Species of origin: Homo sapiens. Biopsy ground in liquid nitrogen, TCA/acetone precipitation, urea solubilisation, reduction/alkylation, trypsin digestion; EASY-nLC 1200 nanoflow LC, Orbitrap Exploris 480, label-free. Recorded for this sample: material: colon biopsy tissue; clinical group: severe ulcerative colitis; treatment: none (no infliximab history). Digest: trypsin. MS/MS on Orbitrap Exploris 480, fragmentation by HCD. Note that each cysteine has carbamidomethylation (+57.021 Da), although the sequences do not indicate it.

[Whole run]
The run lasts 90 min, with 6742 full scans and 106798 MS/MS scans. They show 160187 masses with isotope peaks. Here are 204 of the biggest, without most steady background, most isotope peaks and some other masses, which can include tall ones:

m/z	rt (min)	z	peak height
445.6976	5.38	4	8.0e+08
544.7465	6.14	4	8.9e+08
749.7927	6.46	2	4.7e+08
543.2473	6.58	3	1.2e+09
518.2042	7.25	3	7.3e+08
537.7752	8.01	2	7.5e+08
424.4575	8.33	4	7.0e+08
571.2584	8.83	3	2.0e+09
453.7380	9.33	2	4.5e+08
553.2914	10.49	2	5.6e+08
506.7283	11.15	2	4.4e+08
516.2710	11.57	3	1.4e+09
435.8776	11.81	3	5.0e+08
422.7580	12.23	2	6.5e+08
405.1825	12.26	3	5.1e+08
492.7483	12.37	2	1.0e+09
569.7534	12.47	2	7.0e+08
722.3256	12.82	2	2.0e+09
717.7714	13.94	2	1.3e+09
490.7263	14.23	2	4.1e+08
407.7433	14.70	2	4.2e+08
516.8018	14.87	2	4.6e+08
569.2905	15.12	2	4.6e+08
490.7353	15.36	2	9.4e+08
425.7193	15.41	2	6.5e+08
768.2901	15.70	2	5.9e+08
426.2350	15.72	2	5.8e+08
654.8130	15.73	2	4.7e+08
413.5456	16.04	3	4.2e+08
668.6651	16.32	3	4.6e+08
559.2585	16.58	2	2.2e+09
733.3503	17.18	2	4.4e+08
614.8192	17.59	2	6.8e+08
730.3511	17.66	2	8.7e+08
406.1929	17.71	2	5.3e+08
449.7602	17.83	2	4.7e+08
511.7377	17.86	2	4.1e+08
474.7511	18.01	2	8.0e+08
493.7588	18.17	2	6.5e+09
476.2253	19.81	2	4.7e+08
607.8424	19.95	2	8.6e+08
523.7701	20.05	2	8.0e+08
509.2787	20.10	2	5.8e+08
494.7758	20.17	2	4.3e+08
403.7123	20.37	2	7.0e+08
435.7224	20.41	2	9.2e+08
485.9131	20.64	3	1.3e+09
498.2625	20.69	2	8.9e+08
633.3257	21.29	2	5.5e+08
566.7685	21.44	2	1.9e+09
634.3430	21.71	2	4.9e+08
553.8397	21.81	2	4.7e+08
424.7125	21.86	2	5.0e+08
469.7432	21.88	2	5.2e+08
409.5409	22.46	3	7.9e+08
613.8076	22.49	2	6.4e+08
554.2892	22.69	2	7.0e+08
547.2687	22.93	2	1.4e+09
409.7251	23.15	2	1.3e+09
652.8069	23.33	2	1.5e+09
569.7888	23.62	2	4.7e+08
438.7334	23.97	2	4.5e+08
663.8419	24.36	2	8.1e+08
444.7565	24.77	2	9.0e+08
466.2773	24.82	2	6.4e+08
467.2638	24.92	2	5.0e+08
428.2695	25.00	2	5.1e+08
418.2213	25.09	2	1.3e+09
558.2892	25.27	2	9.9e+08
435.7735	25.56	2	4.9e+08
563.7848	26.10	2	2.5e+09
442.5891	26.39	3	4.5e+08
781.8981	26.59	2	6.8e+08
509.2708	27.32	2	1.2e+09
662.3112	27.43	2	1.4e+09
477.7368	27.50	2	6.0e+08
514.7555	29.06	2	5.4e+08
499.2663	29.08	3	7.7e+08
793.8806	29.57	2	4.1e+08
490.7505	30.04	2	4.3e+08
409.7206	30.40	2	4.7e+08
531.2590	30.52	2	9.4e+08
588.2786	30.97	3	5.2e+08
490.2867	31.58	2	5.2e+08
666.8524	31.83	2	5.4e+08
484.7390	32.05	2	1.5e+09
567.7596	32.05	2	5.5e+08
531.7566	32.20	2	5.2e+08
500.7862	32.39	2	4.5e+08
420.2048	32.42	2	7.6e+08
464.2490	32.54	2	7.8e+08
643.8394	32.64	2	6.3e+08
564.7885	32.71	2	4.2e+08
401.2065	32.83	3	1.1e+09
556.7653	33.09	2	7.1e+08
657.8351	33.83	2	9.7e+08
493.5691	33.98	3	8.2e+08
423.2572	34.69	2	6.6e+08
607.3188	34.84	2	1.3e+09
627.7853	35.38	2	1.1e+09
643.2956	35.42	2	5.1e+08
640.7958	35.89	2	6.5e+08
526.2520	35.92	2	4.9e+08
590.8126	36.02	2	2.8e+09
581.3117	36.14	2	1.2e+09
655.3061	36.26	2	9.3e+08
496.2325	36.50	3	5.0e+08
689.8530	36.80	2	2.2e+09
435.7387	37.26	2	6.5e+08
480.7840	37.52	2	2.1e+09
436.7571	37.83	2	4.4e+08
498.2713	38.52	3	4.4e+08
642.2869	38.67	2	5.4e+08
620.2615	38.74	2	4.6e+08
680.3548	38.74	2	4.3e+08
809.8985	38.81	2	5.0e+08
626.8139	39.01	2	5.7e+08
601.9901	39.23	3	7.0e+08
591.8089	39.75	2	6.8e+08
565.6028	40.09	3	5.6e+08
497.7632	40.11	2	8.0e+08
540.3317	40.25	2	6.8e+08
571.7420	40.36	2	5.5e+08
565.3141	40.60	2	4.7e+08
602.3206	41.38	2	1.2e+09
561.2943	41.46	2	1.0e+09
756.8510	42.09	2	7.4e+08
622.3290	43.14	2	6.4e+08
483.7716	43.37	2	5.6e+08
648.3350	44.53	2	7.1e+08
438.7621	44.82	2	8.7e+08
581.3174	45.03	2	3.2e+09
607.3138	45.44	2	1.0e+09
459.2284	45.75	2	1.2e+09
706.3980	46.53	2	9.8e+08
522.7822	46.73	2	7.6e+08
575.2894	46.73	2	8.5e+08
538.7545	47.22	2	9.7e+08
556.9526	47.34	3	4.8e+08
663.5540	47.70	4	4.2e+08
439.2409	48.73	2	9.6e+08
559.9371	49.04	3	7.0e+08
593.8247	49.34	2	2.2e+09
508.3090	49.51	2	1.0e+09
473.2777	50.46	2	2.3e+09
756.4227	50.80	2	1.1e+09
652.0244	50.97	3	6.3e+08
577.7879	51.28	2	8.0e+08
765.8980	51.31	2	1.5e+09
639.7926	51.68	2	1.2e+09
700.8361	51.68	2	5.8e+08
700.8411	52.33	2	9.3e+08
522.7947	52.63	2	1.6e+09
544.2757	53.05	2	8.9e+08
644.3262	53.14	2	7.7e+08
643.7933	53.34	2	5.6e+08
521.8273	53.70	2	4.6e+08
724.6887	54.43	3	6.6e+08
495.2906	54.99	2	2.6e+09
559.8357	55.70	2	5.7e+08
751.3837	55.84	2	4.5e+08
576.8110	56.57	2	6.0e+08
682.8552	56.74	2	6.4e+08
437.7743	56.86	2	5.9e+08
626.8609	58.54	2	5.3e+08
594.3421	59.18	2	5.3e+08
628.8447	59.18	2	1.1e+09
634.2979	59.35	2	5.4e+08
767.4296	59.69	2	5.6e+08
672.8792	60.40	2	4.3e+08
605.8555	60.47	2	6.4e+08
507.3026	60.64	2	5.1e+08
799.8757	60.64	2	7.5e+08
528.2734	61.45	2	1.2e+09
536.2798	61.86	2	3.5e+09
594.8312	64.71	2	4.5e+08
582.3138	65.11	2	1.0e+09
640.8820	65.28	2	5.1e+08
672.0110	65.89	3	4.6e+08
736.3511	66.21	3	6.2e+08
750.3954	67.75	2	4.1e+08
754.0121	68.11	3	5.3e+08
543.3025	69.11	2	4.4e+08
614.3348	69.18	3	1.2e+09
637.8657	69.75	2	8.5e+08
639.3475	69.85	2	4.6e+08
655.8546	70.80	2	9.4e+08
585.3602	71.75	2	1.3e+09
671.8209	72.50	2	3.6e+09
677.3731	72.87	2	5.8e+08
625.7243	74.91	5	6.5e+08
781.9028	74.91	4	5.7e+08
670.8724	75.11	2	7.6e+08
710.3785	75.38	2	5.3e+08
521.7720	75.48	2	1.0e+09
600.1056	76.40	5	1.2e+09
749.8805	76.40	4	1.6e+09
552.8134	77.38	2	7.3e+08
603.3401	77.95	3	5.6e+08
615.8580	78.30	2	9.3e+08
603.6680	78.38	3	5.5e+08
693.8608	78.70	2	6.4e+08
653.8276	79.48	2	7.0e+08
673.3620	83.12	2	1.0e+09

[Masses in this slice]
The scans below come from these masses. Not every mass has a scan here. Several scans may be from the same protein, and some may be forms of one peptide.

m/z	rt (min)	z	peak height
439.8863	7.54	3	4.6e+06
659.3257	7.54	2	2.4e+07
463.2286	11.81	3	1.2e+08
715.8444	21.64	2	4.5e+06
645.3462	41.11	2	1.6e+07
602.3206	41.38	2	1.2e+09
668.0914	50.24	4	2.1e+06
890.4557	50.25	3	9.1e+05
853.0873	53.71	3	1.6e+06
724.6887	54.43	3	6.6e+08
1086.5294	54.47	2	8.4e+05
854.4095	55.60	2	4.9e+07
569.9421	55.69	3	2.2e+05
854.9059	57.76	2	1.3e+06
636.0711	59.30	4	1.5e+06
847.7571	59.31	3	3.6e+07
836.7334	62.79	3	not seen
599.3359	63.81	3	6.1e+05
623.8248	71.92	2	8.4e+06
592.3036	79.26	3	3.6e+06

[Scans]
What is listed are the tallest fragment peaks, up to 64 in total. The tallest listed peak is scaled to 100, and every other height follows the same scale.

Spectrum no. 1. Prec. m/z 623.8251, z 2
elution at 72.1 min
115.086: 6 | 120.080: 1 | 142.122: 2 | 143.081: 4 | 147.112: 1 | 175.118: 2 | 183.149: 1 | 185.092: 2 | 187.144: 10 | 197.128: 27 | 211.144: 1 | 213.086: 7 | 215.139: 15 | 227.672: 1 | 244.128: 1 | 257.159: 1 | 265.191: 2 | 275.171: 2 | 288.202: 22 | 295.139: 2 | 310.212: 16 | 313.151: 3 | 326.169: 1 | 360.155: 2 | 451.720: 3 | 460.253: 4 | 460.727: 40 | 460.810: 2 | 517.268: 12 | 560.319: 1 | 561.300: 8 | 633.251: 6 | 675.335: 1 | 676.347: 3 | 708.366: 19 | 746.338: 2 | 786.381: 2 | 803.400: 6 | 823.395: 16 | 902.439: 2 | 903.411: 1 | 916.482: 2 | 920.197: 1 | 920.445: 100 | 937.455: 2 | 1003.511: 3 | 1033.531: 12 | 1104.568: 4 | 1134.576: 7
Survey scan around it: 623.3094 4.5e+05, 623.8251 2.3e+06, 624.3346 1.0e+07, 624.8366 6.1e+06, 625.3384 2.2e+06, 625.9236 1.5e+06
Peak assignments: 147.112: y1 +K, 275.171: y2 +Q, 560.319: y4 +WV, 675.335: y5 +D, 803.400: y6 +Q, 916.482: y7 +I, 1003.511: y8 +S, 1104.568: y9 +T, 143.081: b1 +(carb)-V, 244.128: b2 +T, 257.159: y2-H2O, 786.381: y6-NH3, 313.151: b3-H2O, 115.086: a1
Top hit: (carb)-VTSIQDWVQK, 40%
From: Haptoglobin (HP, P00738), if the peptide is right

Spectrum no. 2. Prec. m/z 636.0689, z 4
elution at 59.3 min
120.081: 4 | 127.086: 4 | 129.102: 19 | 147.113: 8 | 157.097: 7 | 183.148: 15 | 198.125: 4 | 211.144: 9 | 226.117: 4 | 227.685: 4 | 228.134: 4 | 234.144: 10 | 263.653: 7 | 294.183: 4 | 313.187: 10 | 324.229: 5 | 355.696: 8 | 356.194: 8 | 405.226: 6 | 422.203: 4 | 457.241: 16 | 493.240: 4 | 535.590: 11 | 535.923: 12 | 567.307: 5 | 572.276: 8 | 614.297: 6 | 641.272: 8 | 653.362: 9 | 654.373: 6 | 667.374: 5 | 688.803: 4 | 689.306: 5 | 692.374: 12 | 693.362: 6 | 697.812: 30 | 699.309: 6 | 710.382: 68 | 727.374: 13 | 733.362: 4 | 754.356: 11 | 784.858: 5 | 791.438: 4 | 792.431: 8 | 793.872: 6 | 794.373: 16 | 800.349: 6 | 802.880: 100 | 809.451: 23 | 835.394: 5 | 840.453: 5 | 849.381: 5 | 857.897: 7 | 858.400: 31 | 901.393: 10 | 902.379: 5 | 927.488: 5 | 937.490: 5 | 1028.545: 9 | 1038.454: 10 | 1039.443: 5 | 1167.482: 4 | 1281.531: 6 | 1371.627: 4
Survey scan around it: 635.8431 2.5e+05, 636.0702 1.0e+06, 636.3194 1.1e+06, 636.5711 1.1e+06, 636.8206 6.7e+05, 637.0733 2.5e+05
Peak assignments: 147.113: y1 +K, 234.144: y2 +S, 422.203: y4 +GM, 493.240: y5 +A, 800.349: y7 +FC, 901.393: y8 +T, 1038.454: y9 +H, 1167.482: y10 +E, 1281.531: y11 +N, 641.272: y11 2+, 697.812: y12 2+ +L, 754.356: y13 2+ +I, 802.880: y14 2+ +P, 535.590: y14 3+, 457.241: b4, 653.362: b6 +PV, 710.382: b7 +G, 355.696: b7 2+, 809.451: b8 +V, 405.226: b8 2+, 129.102: y1-H2O, 688.803: y12-H2O 2+, 689.306: y12-NH3 2+, 793.872: y14-H2O 2+, 794.373: y14-NH3 2+, 857.897: y15-H2O 2+, 858.400: y15-NH3 2+, 692.374: b7-H2O, 693.362: b7-NH3, 791.438: b8-H2O, 792.431: b8-NH3, 157.097: int(VG), 183.148: int(PI-CO), 198.125: int(QP-CO), 211.144: int(PI), 226.117: int(QP), 228.134: int(VQ), 313.187: int(PKS), 324.229: int(PIL), 120.081: imm. F, 535.923: y14 3+ isotope
Top hit: (carb)-TPKSPVGVQPILNEHTFCAGMSK, 90%
From: Haptoglobin (HP, P00738)

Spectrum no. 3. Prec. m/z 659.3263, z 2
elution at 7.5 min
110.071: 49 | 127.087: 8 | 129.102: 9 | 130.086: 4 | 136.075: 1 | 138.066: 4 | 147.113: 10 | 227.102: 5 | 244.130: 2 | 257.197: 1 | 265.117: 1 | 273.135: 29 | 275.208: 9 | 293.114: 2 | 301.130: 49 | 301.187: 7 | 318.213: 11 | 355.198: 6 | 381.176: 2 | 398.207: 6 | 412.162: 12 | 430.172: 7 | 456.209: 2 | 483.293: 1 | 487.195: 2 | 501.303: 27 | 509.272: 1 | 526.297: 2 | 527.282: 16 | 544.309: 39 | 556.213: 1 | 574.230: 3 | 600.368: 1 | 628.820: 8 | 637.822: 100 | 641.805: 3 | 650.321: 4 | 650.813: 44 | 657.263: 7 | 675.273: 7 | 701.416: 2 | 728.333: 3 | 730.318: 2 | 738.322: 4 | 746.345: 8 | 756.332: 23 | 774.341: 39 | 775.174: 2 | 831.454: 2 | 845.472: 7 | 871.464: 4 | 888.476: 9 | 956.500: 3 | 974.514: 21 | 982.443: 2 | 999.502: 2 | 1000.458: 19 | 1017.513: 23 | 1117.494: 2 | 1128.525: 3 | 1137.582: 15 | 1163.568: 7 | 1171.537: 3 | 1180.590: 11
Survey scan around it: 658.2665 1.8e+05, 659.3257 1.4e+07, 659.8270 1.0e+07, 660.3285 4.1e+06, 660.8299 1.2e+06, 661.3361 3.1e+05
Peak assignments: 147.113: y1 +K, 318.213: y2 +K(carb), 544.309: y4 +PE, 831.454: y7 +STV, 888.476: y8 +G, 1017.513: y9 +E, 1180.590: y10 +Y, 301.130: b2 +HY, 430.172: b3 +E, 487.195: b4 +G, 574.230: b5 +S, 675.273: b6 +T, 774.341: b7 +V, 1171.537: b10 +PEK(carb), 129.102: y1-H2O, 130.086: y1-NH3, 301.187: y2-NH3, 526.297: y4-H2O, 527.282: y4-NH3, 999.502: y9-H2O, 1163.568: y10-NH3, 412.162: b3-H2O, 556.213: b5-H2O, 657.263: b6-H2O, 756.332: b7-H2O, 273.135: a2, 746.345: a7, 650.321: p-H2O 2+, 650.813: p-NH3 2+, 227.102: int(PE), 265.117: int(YE-CO), 293.114: int(YE), 398.207: int(PEK(carb)), 110.071: imm. H, 136.075: imm. Y
Top hit: HYEGSTVPEK(carb)K, 90%
From: Haptoglobin (HP, P00738)

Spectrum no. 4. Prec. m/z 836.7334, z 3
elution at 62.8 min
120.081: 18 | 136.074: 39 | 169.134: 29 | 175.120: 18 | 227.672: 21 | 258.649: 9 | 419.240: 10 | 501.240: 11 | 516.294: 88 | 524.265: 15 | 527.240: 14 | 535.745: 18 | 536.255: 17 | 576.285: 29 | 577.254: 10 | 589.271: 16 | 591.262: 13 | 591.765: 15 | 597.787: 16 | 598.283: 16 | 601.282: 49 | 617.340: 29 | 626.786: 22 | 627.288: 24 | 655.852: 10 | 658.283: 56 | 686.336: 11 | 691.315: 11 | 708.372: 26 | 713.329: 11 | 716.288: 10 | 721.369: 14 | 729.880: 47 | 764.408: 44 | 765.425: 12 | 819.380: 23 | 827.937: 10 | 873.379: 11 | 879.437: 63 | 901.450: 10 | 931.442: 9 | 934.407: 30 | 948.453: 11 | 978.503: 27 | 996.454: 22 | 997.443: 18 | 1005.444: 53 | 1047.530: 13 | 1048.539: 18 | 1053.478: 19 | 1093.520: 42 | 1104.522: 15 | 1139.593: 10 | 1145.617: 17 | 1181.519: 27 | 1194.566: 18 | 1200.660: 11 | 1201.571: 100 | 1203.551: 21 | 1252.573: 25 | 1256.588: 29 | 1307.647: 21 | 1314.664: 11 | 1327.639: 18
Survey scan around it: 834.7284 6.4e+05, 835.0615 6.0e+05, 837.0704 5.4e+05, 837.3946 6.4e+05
Peak assignments: 175.120: y1 +R, 576.285: y4 +QCI, 691.315: y5 +D, 819.380: y6 +Q, 934.407: y7 +D, 1005.444: y8 +A, 1104.522: y9 +V, 1201.571: y10 +P, 601.282: y10 2+, 1314.664: y11 +L, 948.453: b7, 1047.530: b8 +V, 524.265: b8 2+, 1194.566: b9 +M(ox), 597.787: b9 2+, 1307.647: b10 +L, 931.442: b7-NH3, 589.271: b9-NH3 2+, 120.081: imm. F, 136.074: imm. Y
Top hit: FTDHLK(carb)YVM(ox)LPVADQDQCIR, 75% or (carb)-FTDHLKYVM(ox)LPVADQDQCIR, 10%
From: Haptoglobin (HP, P00738)

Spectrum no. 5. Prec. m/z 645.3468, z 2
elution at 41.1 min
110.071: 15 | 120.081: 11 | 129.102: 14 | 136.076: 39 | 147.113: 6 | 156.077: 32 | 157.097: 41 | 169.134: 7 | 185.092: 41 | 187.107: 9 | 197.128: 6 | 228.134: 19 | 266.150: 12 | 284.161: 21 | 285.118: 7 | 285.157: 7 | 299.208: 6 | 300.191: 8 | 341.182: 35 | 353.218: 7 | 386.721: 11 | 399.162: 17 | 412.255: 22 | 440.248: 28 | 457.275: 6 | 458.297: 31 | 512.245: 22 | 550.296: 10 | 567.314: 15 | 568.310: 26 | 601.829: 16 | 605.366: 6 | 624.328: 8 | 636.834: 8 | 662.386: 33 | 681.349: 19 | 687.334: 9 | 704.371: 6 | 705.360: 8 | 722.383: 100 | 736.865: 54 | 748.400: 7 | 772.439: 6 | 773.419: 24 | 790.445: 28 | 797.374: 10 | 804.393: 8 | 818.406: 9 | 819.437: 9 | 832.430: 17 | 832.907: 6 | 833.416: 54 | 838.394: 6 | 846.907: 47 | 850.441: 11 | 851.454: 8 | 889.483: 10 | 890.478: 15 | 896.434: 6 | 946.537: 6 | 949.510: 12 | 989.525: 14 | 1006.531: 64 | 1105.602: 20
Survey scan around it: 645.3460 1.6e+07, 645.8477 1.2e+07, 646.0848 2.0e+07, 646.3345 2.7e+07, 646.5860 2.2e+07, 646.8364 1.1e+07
Peak assignments: 156.077: y1 +H, 285.118: y2 +E, 399.162: y3 +N, 512.245: y4 +L, 722.383: y6 +PI, 850.441: y7 +Q, 949.510: y8 +V, 1006.531: y9 +G, 1105.602: y10 +V, 601.829: y11 2+ +P, 185.092: b2 +SP, 284.161: b3 +V, 341.182: b4 +G, 440.248: b5 +V, 568.310: b6 +Q, 704.371: y6-H2O, 705.360: y6-NH3, 832.430: y7-H2O, 833.416: y7-NH3, 266.150: b3-H2O, 550.296: b6-H2O, 157.097: a2, 412.255: a5, 636.834: p-NH3 2+, 169.134: int(PV-CO), 197.128: int(PV), 228.134: int(VQ), 285.157: int(GVQ), 353.218: int(PVGV), 567.314: int(PILNE), 110.071: imm. H
Top hit: SPVGVQPILNEH, 99%
From: Haptoglobin (HP, P00738) (or a close relative)

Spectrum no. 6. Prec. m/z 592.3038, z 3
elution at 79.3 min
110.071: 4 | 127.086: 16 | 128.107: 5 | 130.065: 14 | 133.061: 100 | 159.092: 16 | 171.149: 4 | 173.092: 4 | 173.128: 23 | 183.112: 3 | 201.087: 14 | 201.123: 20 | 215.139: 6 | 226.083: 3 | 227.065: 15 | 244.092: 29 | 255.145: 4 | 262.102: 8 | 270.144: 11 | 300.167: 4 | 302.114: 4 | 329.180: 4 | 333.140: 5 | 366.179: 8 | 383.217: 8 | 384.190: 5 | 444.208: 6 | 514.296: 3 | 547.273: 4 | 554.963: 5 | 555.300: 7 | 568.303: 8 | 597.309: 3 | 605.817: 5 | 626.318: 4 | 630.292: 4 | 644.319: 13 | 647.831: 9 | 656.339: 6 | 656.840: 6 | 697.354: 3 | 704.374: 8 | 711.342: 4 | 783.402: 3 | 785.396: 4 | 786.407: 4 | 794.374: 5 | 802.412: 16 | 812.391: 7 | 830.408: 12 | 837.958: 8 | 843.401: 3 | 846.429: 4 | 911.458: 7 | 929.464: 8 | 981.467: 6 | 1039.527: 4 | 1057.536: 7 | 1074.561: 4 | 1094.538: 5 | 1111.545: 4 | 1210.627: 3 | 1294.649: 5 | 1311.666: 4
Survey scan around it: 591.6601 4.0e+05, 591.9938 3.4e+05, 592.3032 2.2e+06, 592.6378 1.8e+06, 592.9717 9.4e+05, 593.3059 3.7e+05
Peak assignments: 133.061: y1 +N, 262.102: y2 +E, 333.140: y3 +A, 547.273: y5 +TI, 846.429: y7 +QK(carb), 201.123: b2 +VT, 644.319: b6, 830.408: b7 +W, 929.464: b8 +V, 1057.536: b9 +Q, 244.092: y2-H2O, 183.112: b2-H2O, 270.144: b3-H2O, 626.318: b6-H2O, 812.391: b7-H2O, 911.458: b8-H2O, 1039.527: b9-H2O, 1210.627: b10-H2O, 605.817: b10-H2O 2+, 1311.666: b11-H2O, 656.339: b11-H2O 2+, 656.840: b11-NH3 2+, 173.128: a2, 802.412: a7, 173.092: int(AE-CO), 201.087: int(AE), 215.139: int(TI), 300.167: int(QK(carb)), 302.114: int(DW), 329.180: int(SIQ), 444.208: int(SIQD), 514.296: int(QK(carb)TI), 159.092: imm. W
Top hit: VTSIQDWVQK(carb)TIAEN, 90%
From: Haptoglobin (HP, P00738)

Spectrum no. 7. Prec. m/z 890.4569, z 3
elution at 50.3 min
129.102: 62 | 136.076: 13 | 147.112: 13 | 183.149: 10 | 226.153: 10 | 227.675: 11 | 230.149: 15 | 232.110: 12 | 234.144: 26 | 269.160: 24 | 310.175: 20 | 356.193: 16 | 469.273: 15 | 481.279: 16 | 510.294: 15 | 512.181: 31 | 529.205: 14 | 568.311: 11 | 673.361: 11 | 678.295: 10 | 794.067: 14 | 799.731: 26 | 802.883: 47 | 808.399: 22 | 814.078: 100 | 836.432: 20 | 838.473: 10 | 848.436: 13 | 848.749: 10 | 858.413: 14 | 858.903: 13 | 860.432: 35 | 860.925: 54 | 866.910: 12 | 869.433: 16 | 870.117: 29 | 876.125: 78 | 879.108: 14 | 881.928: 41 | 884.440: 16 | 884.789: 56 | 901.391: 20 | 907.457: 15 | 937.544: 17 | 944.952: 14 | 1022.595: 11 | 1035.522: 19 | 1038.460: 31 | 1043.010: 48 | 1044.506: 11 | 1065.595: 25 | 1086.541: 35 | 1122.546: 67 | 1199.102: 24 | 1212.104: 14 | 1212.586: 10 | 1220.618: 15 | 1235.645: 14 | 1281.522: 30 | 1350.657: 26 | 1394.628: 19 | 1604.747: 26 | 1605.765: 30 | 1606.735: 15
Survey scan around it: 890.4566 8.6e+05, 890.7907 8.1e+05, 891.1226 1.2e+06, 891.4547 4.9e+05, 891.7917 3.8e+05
Peak assignments: 147.112: y1 +K, 234.144: y2 +S, 901.391: y8, 1038.460: y9 +H, 1281.522: y11 +NE, 1394.628: y12 +L, 1604.747: y14 +PI, 802.883: y14 2+, 866.910: y15 2+ +Q, 944.952: y17 2+ +GV, 1043.010: y19 2+ +PV, 1086.541: y20 2+ +S, 1199.102: y22 2+ +PK, 838.473: b8, 937.544: b9 +V, 469.273: b9 2+, 1065.595: b10 +Q, 129.102: y1-H2O, 481.279: b4-NH3, 568.311: b5-NH3, 884.440: p-H2O 3+, 884.789: p-NH3 3+
Top hit: K(carb)TPKSPVGVQPILNEHTFCAGMSK, 50% or KTPK(carb)SPVGVQPILNEHTFCAGMSK, 40%
From: Haptoglobin (HP, P00738)

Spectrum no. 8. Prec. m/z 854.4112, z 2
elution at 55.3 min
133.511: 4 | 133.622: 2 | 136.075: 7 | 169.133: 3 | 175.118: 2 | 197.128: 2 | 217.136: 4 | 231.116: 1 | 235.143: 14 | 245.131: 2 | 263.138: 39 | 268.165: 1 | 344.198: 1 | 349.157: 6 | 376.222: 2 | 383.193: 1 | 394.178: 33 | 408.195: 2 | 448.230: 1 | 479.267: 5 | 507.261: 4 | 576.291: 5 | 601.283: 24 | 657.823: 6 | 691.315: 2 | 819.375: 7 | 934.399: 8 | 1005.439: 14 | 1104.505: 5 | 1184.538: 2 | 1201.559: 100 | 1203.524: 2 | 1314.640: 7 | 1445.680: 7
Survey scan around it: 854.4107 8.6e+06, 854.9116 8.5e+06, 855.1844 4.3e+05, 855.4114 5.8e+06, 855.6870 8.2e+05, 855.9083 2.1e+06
Peak assignments: 175.118: y1 +R, 448.230: y3 +CI, 576.291: y4 +Q, 691.315: y5 +D, 819.375: y6 +Q, 934.399: y7 +D, 1005.439: y8 +A, 1104.505: y9 +V, 1201.559: y10 +P, 601.283: y10 2+, 1314.640: y11 +L, 657.823: y11 2+, 1445.680: y12 +M, 263.138: b2 +YV, 394.178: b3 +M, 507.261: b4 +L, 1184.538: y10-NH3, 235.143: a2, 479.267: a4, 169.133: int(PV-CO), 197.128: int(PV), 217.136: int(ML-CO), 231.116: int(VM), 245.131: int(ML), 268.165: int(PVA), 344.198: int(VML), 383.193: int(PVAD), 136.075: imm. Y
Top hit: YVMLPVADQDQCIR, 99%
From: Haptoglobin (HP, P00738)

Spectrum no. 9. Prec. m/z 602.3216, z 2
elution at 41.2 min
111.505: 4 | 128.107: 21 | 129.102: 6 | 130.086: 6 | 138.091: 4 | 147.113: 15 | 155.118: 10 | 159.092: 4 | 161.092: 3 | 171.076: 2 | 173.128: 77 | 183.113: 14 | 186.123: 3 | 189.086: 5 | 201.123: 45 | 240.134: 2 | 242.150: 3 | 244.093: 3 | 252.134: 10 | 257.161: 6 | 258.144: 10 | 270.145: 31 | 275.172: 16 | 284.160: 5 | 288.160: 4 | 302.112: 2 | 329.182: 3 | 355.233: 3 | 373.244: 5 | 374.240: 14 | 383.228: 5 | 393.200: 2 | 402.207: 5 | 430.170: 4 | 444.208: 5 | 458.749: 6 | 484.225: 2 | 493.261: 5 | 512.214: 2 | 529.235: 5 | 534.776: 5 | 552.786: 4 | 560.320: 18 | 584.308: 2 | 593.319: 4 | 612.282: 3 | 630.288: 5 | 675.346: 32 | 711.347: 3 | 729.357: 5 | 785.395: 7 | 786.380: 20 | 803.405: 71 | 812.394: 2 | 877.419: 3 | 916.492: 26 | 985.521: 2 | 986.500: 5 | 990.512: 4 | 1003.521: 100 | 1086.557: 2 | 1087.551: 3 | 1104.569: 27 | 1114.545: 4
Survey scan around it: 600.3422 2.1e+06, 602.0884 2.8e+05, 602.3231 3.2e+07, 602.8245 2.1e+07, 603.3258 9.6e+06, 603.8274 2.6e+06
Peak assignments: 147.113: y1 +K, 275.172: y2 +Q, 374.240: y3 +V, 560.320: y4 +W, 675.346: y5 +D, 803.405: y6 +Q, 402.207: y6 2+, 916.492: y7 +I, 458.749: y7 2+, 1003.521: y8 +S, 1104.569: y9 +T, 552.786: y9 2+, 201.123: b2 +VT, 129.102: y1-H2O, 130.086: y1-NH3, 257.161: y2-H2O, 258.144: y2-NH3, 785.395: y6-H2O, 786.380: y6-NH3, 393.200: y6-H2O 2+, 986.500: y8-NH3, 493.261: y8-H2O 2+, 1086.557: y9-H2O, 1087.551: y9-NH3, 183.113: b2-H2O, 270.145: b3-H2O, 383.228: b4-H2O, 812.394: b7-H2O, 173.128: a2, 593.319: p-H2O 2+, 161.092: int(TS-CO), 171.076: int(TS-H2O), 189.086: int(TS), 242.150: int(IQ), 244.093: int(QD), 302.112: int(DW), 329.182: int(SIQ), 430.170: int(QDW), 444.208: int(SIQD), 159.092: imm. W
Top hit: VTSIQDWVQK, 99%
From: Haptoglobin (HP, P00738)

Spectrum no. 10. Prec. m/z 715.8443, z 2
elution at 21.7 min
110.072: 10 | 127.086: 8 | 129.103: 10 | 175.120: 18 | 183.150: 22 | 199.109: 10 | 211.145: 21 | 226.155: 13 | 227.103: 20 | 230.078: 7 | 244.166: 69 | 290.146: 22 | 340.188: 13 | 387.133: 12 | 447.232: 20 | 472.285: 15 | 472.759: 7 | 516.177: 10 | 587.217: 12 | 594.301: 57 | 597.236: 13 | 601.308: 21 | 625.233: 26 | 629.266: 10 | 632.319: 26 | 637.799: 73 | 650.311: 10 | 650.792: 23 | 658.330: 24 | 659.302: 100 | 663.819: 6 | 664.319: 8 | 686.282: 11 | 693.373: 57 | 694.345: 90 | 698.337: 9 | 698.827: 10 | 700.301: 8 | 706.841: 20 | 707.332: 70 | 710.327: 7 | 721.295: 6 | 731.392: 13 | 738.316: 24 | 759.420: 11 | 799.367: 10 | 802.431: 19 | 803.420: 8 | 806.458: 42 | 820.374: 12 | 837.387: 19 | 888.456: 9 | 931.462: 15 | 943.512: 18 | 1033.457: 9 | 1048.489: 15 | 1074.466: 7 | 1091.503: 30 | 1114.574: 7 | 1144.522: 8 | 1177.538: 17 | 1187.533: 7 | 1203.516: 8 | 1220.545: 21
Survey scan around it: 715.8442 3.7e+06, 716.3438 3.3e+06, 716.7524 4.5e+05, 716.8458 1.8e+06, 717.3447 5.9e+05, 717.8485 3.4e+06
Peak assignments: 244.166: y2 +PK, 472.285: y4 +GK(carb), 632.319: y5 +C, 731.392: y6 +V, 802.431: y7 +A, 931.462: y8 +E, 1091.503: y9 +C, 1220.545: y10 +E, 659.302: y11 2+ +P, 211.145: b2 +LP, 340.188: b3 +E, 629.266: b5 +CE, 700.301: b6 +A, 799.367: b7 +V, 1187.533: b10 +CGK(carb), 129.103: y1-H2O, 226.155: y2-H2O, 1074.466: y9-NH3, 1203.516: y10-NH3, 650.792: y11-NH3 2+, 183.150: a2, 706.841: p-H2O 2+, 707.332: p-NH3 2+, 387.133: int(PEC), 516.177: int(PECE), 587.217: int(PECEA), 686.282: int(PECEAV)
Top hit: LPECEAVCGK(carb)PK, 90%
From: Haptoglobin (HP, P00738) (or a close relative)

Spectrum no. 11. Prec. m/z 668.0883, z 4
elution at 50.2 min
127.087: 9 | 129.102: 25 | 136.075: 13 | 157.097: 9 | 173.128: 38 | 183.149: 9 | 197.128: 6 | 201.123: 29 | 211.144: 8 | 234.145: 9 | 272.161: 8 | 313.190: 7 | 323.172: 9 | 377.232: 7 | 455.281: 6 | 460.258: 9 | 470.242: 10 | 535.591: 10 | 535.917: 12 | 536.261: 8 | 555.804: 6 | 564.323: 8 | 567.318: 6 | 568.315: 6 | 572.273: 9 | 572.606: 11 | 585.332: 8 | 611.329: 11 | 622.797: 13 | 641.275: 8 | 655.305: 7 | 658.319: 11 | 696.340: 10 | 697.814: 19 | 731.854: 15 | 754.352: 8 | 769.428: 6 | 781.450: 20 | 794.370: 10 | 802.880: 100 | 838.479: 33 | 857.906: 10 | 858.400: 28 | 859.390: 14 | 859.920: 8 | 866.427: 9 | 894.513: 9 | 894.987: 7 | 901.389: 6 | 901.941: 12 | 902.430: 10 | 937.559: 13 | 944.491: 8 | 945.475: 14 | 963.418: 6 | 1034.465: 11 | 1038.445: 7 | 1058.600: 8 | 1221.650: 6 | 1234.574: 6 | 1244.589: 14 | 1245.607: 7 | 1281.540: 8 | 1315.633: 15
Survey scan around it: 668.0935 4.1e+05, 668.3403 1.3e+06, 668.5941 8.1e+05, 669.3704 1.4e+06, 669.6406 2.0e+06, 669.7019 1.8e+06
Peak assignments: 234.145: y2 +SK, 901.389: y8, 1038.445: y9 +H, 1281.540: y11 +NE, 641.275: y11 2+, 697.814: y12 2+ +L, 754.352: y13 2+ +I, 802.880: y14 2+ +P, 535.591: y14 3+, 585.332: b5, 781.450: b7 +PV, 838.479: b8 +G, 937.559: b9 +V, 313.190: b9 3+, 129.102: y1-H2O, 794.370: y14-NH3 2+, 857.906: y15-H2O 2+, 858.400: y15-NH3 2+, 567.318: b5-H2O, 568.315: b5-NH3
Top hit: KTPK(carb)SPVGVQPILNEHTFCAGMSK, 25% or K(carb)TPKSPVGVQPILNEHTFCAGMSK, 15%
From: Haptoglobin (HP, P00738), if the peptide is right

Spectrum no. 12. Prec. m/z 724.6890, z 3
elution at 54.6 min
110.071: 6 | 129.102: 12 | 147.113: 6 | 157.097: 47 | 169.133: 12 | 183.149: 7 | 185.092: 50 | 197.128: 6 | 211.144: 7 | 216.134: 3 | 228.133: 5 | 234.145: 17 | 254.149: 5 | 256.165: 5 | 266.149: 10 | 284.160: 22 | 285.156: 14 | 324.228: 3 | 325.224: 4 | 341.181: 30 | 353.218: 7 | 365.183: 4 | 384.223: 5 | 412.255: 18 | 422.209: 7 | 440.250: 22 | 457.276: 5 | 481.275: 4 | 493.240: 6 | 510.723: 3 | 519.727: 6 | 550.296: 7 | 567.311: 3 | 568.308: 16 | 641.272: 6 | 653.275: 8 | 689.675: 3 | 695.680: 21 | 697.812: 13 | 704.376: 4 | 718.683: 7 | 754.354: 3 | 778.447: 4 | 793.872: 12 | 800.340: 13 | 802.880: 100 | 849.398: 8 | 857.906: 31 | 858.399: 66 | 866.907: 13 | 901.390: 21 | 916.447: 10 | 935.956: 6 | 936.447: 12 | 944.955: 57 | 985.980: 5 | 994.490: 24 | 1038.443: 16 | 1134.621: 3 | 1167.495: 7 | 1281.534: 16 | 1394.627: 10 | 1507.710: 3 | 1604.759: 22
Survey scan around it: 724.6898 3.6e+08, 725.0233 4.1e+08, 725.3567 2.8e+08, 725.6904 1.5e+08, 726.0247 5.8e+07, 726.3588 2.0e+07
Against scan 5, this peptide measures about 882.37 Da heavier. Recurring here: scan 5's b2, b3, b4, b5 and b6. Moved by the same mass: scan 5's y1 to 1038.443 (y9 here), y2 to 1167.495 (y10 here), y3 to 1281.534 (y11 here), y4 to 1394.627 (y12 here), y6 to 1604.759 (y14 here).
Peak assignments: 147.113: y1 +K, 234.145: y2 +S, 365.183: y3 +M, 422.209: y4 +G, 493.240: y5 +A, 653.275: y6 +C, 800.340: y7 +F, 901.390: y8 +T, 1038.443: y9 +H, 519.727: y9 2+, 1167.495: y10 +E, 1281.534: y11 +N, 641.272: y11 2+, 1394.627: y12 +L, 697.812: y12 2+, 1507.710: y13 +I, 754.354: y13 2+, 1604.759: y14 +P, 802.880: y14 2+, 866.907: y15 2+ +Q, 916.447: y16 2+ +V, 944.955: y17 2+ +G, 994.490: y18 2+ +V, 695.680: y19 3+ +P, 185.092: b2 +SP, 284.160: b3 +V, 341.181: b4 +G, 440.250: b5 +V, 568.308: b6 +Q, 778.447: b8 +PI, 1134.621: b11 +LNE, 129.102: y1-H2O, 216.134: y2-H2O, 510.723: y9-H2O 2+, 793.872: y14-H2O 2+, 857.906: y15-H2O 2+, 858.399: y15-NH3 2+, 935.956: y17-H2O 2+, 936.447: y17-NH3 2+, 985.980: y18-NH3 2+, 266.149: b3-H2O, 550.296: b6-H2O, 157.097: a2, 256.165: a3, 412.255: a5, 718.683: p-H2O 3+, 169.133: int(PV-CO), 183.149: int(PI-CO), 197.128: int(PV), 211.144: int(PI), 228.133: int(VQ), 254.149: int(PVG), 285.156: int(GVQ), 324.228: int(PIL), 353.218: int(PVGV), 384.223: int(VGVQ), 481.275: int(PVGVQ), 567.311: int(PILNE), 704.376: int(PILNEH), 110.071: imm. H
Top hit: SPVGVQPILNEHTFCAGMSK, 99%
From: Haptoglobin (HP, P00738)

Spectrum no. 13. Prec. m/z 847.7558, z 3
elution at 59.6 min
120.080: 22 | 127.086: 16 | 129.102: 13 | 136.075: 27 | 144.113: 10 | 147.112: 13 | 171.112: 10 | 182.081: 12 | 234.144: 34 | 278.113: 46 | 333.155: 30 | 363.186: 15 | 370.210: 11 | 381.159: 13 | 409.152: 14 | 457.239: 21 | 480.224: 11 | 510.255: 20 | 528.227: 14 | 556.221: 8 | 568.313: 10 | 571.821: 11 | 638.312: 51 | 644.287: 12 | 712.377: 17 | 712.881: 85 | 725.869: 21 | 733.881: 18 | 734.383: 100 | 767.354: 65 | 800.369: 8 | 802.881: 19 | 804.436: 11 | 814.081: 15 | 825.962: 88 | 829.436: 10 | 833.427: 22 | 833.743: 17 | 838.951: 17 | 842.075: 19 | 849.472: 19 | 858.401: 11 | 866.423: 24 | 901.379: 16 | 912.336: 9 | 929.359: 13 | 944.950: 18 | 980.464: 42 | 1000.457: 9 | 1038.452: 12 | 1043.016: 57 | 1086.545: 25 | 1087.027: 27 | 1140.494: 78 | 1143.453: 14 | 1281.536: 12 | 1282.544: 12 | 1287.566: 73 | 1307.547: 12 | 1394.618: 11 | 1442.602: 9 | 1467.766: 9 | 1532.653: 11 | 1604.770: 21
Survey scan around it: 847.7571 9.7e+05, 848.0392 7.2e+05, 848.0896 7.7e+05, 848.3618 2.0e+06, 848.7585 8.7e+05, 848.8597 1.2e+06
Peak assignments: 147.112: y1 +K, 234.144: y2 +S, 901.379: y8, 1038.452: y9 +H, 1281.536: y11 +NE, 1394.618: y12 +L, 1604.770: y14 +PI, 802.881: y14 2+, 944.950: y17 2+ +GVQ, 1043.016: y19 2+ +PV, 1086.545: y20 2+ +S, 370.210: b3 +TPK(carb), 457.239: b4 +S, 129.102: y1-H2O, 858.401: y15-NH3 2+, 171.112: a2, 842.075: p-NH3 3+, 409.152: int(TFC), 120.080: imm. F, 1282.544: y11 isotope
Top hit: TPK(carb)SPVGVQPILNEHTFCAGMSK, 40%
From: Haptoglobin (HP, P00738), if the peptide is right

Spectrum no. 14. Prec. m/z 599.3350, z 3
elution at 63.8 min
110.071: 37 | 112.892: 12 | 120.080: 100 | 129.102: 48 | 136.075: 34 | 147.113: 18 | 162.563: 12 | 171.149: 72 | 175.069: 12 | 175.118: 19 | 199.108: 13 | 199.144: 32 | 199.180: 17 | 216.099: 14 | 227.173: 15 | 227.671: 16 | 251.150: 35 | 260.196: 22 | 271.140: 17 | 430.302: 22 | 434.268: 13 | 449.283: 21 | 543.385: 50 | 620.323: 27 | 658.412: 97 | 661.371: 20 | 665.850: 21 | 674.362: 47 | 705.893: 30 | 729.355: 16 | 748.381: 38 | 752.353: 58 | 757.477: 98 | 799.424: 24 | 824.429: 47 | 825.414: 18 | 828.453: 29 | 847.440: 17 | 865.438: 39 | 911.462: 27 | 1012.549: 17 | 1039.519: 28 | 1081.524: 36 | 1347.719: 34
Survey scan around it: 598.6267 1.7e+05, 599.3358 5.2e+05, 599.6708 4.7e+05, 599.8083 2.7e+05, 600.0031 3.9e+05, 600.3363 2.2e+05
Peak assignments: 147.113: y1 +K, 260.196: y2 +I, 430.302: y4 +GL, 543.385: y5 +I, 658.412: y6 +D, 757.477: y7 +V, 1347.719: y12, 674.362: y12 2+, 799.424: y14 2+ +LH, 199.144: b2 +VV, 449.283: b4 +LH, 661.371: b6 +PN(deam), 824.429: b7 +Y, 911.462: b8 +S, 1039.519: b9 +Q, 129.102: y1-H2O, 434.268: y8-H2O 2+, 665.850: y12-NH3 2+, 171.149: a2, 199.180: int(LI-CO), 216.099: int(SQ), 227.173: int(LI), 251.150: int(LH), 110.071: imm. H, 136.075: imm. Y
Top hit: VVLHPN(deam)YSQVDIGLIK, 98%
From: Haptoglobin (HP, P00738)

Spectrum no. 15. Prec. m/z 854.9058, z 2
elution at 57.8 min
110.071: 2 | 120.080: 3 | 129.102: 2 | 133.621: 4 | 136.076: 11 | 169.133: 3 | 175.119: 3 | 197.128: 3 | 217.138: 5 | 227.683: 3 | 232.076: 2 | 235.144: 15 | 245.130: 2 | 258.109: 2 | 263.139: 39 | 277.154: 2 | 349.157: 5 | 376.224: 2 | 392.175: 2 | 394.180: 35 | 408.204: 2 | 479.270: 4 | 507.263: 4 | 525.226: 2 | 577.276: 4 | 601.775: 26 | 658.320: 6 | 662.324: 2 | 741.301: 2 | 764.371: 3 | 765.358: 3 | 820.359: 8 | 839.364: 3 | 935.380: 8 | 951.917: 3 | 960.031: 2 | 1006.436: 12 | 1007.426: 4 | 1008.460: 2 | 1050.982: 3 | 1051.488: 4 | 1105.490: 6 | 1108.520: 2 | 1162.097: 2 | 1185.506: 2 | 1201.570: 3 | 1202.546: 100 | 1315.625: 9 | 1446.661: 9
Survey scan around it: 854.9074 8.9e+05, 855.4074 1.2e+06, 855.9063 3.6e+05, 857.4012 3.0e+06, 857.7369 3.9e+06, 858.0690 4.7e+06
Compared with scan 8, the neutral mass is about 0.99 Da heavier. Recurring here: that scan's b2, b3, b4 and y1. Shifted by that mass: that scan's y4 to 577.276, y6 to 820.359, y7 to 935.380, y8 to 1006.436, y9 to 1105.490.
Peak assignments: 175.119: y1 +R, 577.276: y4 +Q(deam)CI, 820.359: y6 +QD, 935.380: y7 +D, 1006.436: y8 +A, 1105.490: y9 +V, 1202.546: y10 +P, 601.775: y10 2+, 1315.625: y11 +L, 658.320: y11 2+, 1446.661: y12 +M, 263.139: b2 +YV, 394.180: b3 +M, 507.263: b4 +L, 1185.506: y10-NH3, 764.371: y13-H2O 2+, 245.130: b2-H2O, 235.144: a2, 479.270: a4, 169.133: int(PV-CO), 197.128: int(PV), 136.076: imm. Y
Top hit: YVMLPVADQDQ(deam)CIR, 95%
From: Haptoglobin (HP, P00738)

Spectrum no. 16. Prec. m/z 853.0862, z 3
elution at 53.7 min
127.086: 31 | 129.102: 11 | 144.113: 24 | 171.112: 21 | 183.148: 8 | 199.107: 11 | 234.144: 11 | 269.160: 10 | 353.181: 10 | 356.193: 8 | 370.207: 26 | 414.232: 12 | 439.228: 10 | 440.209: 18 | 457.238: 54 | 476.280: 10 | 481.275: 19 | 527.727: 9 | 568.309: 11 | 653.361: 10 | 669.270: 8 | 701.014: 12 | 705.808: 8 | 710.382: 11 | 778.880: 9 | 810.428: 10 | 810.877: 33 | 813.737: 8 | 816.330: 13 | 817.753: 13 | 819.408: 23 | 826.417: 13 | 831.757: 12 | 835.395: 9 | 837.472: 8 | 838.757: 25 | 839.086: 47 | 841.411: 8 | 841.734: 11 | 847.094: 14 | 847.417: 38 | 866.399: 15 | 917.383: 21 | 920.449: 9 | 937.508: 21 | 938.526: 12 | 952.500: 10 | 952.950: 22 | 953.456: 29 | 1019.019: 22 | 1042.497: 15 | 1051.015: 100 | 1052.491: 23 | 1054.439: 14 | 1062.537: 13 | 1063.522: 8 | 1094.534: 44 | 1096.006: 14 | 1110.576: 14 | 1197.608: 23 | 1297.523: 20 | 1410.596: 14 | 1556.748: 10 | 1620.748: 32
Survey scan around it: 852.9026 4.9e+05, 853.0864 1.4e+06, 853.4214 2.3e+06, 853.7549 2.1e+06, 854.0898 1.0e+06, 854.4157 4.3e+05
Against scan 2, the neutral mass is about 15.99 Da heavier. Recurring here: that scan's b4, b6, b7 and y2. Shifted by that mass, divided by the ion's charge: that scan's y7 to 816.330, y8 to 917.383, y9 to 1054.439, y11 to 1297.523, y12 2+ to 705.808.
Peak assignments: 234.144: y2 +SK, 669.270: y6, 816.330: y7 +F, 917.383: y8 +T, 1054.439: y9 +H, 527.727: y9 2+, 1297.523: y11 +NE, 1410.596: y12 +L, 705.808: y12 2+, 1620.748: y14 +PI, 810.877: y14 2+, 952.950: y17 2+ +GVQ, 1051.015: y19 2+ +PV, 1094.534: y20 2+ +S, 819.408: y22 3+ +PK(carb), 199.107: b2 +TP, 370.207: b3 +K(carb), 457.238: b4 +S, 653.361: b6 +PV, 710.382: b7 +G, 937.508: b9 +VQ, 129.102: y1-H2O, 1556.748: y14-CH4SO, 778.880: y14-CH4SO 2+, 866.399: y15-NH3 2+, 1019.019: y19-CH4SO 2+, 1042.497: y19-NH3 2+, 353.181: b3-NH3, 439.228: b4-H2O, 440.209: b4-NH3, 171.112: a2, 831.757: p-CH4SO 3+, 847.417: p-NH3 3+, 269.160: int(PK(carb)), 356.193: int(PK(carb)S), 481.275: int(PVGVQ), 953.456: y17 2+ isotope
Top hit: TPK(carb)SPVGVQPILNEHTFCAGM(ox)SK, 75% or (carb)-TPKSPVGVQPILNEHTFCAGM(ox)SK, 15%
From: Haptoglobin (HP, P00738)

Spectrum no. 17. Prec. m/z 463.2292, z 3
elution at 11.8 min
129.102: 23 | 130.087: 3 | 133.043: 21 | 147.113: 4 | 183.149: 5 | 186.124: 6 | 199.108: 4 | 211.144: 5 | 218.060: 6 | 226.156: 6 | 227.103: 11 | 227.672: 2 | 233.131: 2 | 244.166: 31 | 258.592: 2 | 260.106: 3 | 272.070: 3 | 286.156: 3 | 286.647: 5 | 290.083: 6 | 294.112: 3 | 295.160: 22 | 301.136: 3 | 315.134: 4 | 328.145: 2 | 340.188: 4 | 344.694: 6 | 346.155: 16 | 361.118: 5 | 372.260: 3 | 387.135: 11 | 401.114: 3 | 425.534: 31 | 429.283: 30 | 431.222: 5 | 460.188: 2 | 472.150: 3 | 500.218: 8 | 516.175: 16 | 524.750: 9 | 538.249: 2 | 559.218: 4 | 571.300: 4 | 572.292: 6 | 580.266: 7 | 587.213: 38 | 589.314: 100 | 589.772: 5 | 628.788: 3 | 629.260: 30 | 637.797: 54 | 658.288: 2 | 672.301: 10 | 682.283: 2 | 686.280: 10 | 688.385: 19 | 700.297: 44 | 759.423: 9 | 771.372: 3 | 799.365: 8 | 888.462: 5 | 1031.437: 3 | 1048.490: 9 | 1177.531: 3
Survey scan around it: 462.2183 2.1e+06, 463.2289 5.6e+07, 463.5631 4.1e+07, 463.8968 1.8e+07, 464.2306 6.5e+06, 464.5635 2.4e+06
Against scan 10, this peptide measures about 43.01 Da lighter. The peaks in common include scan 10's b2, b3, b5, b6, b7 and y2. Moved by the same mass: that scan's y4 to 429.283, y5 to 589.314, y6 to 688.385, y7 to 759.423, y8 to 888.462.
Peak assignments: 147.113: y1 +K, 244.166: y2 +P, 372.260: y3 +K, 429.283: y4 +G, 589.314: y5 +C, 295.160: y5 2+, 688.385: y6 +V, 344.694: y6 2+, 759.423: y7 +A, 888.462: y8 +E, 1048.490: y9 +C, 524.750: y9 2+, 1177.531: y10 +E, 637.797: y11 2+ +P, 425.534: y11 3+, 211.144: b2 +LP, 340.188: b3 +E, 500.218: b4 +C, 629.260: b5 +E, 700.297: b6 +A, 799.365: b7 +V, 129.102: y1-H2O, 130.087: y1-NH3, 226.156: y2-H2O, 572.292: y5-NH3, 286.647: y5-NH3 2+, 580.266: y10-H2O 2+, 628.788: y11-H2O 2+, 682.283: b6-H2O, 183.149: a2, 672.301: a6, 771.372: a7, 186.124: int(GK), 199.108: int(PE-CO), 218.060: int(CG), 227.103: int(PE), 260.106: int(VC), 272.070: int(EC-H2O), 290.083: int(EC), 346.155: int(CGK), 361.118: int(CEA), 387.135: int(PEC), 460.188: int(CEAV), 516.175: int(PECE), 587.213: int(PECEA), 686.280: int(PECEAV), 133.043: imm. C(cam)
Top hit: LPECEAVCGKPK, 99%
From: Haptoglobin (HP, P00738) (or a close relative)

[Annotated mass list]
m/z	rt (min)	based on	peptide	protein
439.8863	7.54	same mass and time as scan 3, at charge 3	HYEGSTVPEK(carb)K	HP
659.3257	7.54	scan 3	HYEGSTVPEK(carb)K	HP
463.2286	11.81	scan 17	LPECEAVCGKPK	HP (or a close relative)
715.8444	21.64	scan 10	LPECEAVCGK(carb)PK	HP (or a close relative)
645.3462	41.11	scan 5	SPVGVQPILNEH	HP (or a close relative)
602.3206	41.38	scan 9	VTSIQDWVQK	HP
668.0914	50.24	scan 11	KTPK(carb)SPVGVQPILNEHTFCAGMSK (only a guess)	HP, if the peptide is right
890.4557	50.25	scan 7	K(carb)TPKSPVGVQPILNEHTFCAGMSK (site uncertain)	HP
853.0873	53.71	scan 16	TPK(carb)SPVGVQPILNEHTFCAGM(ox)SK (site uncertain)	HP
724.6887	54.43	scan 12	SPVGVQPILNEHTFCAGMSK	HP
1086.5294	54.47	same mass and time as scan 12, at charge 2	SPVGVQPILNEHTFCAGMSK	HP
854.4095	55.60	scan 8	YVMLPVADQDQCIR	HP
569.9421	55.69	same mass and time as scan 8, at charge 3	YVMLPVADQDQCIR	HP
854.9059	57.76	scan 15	YVMLPVADQDQ(deam)CIR	HP
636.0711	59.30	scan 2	(carb)-TPKSPVGVQPILNEHTFCAGMSK	HP
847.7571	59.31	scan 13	TPK(carb)SPVGVQPILNEHTFCAGMSK (only a guess)	HP, if the peptide is right
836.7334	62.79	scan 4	FTDHLK(carb)YVM(ox)LPVADQDQCIR (site uncertain)	HP
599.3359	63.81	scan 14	VVLHPN(deam)YSQVDIGLIK	HP
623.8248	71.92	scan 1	(carb)-VTSIQDWVQK (only a guess)	HP, if the peptide is right
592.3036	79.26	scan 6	VTSIQDWVQK(carb)TIAEN	HP

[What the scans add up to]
- Scans 2, 3, 4, 5, 6, 7, 8, 9, 10, 12, 14, 15, 16 and 17: 11 peptides of Haptoglobin (HP, P00738). These scans cover residues 142-153, 236-251, 292-345 and 392-406 of its 406 residues. 2 of the peptides could also come from a close relative. Scans 1, 11 and 13 may belong here too.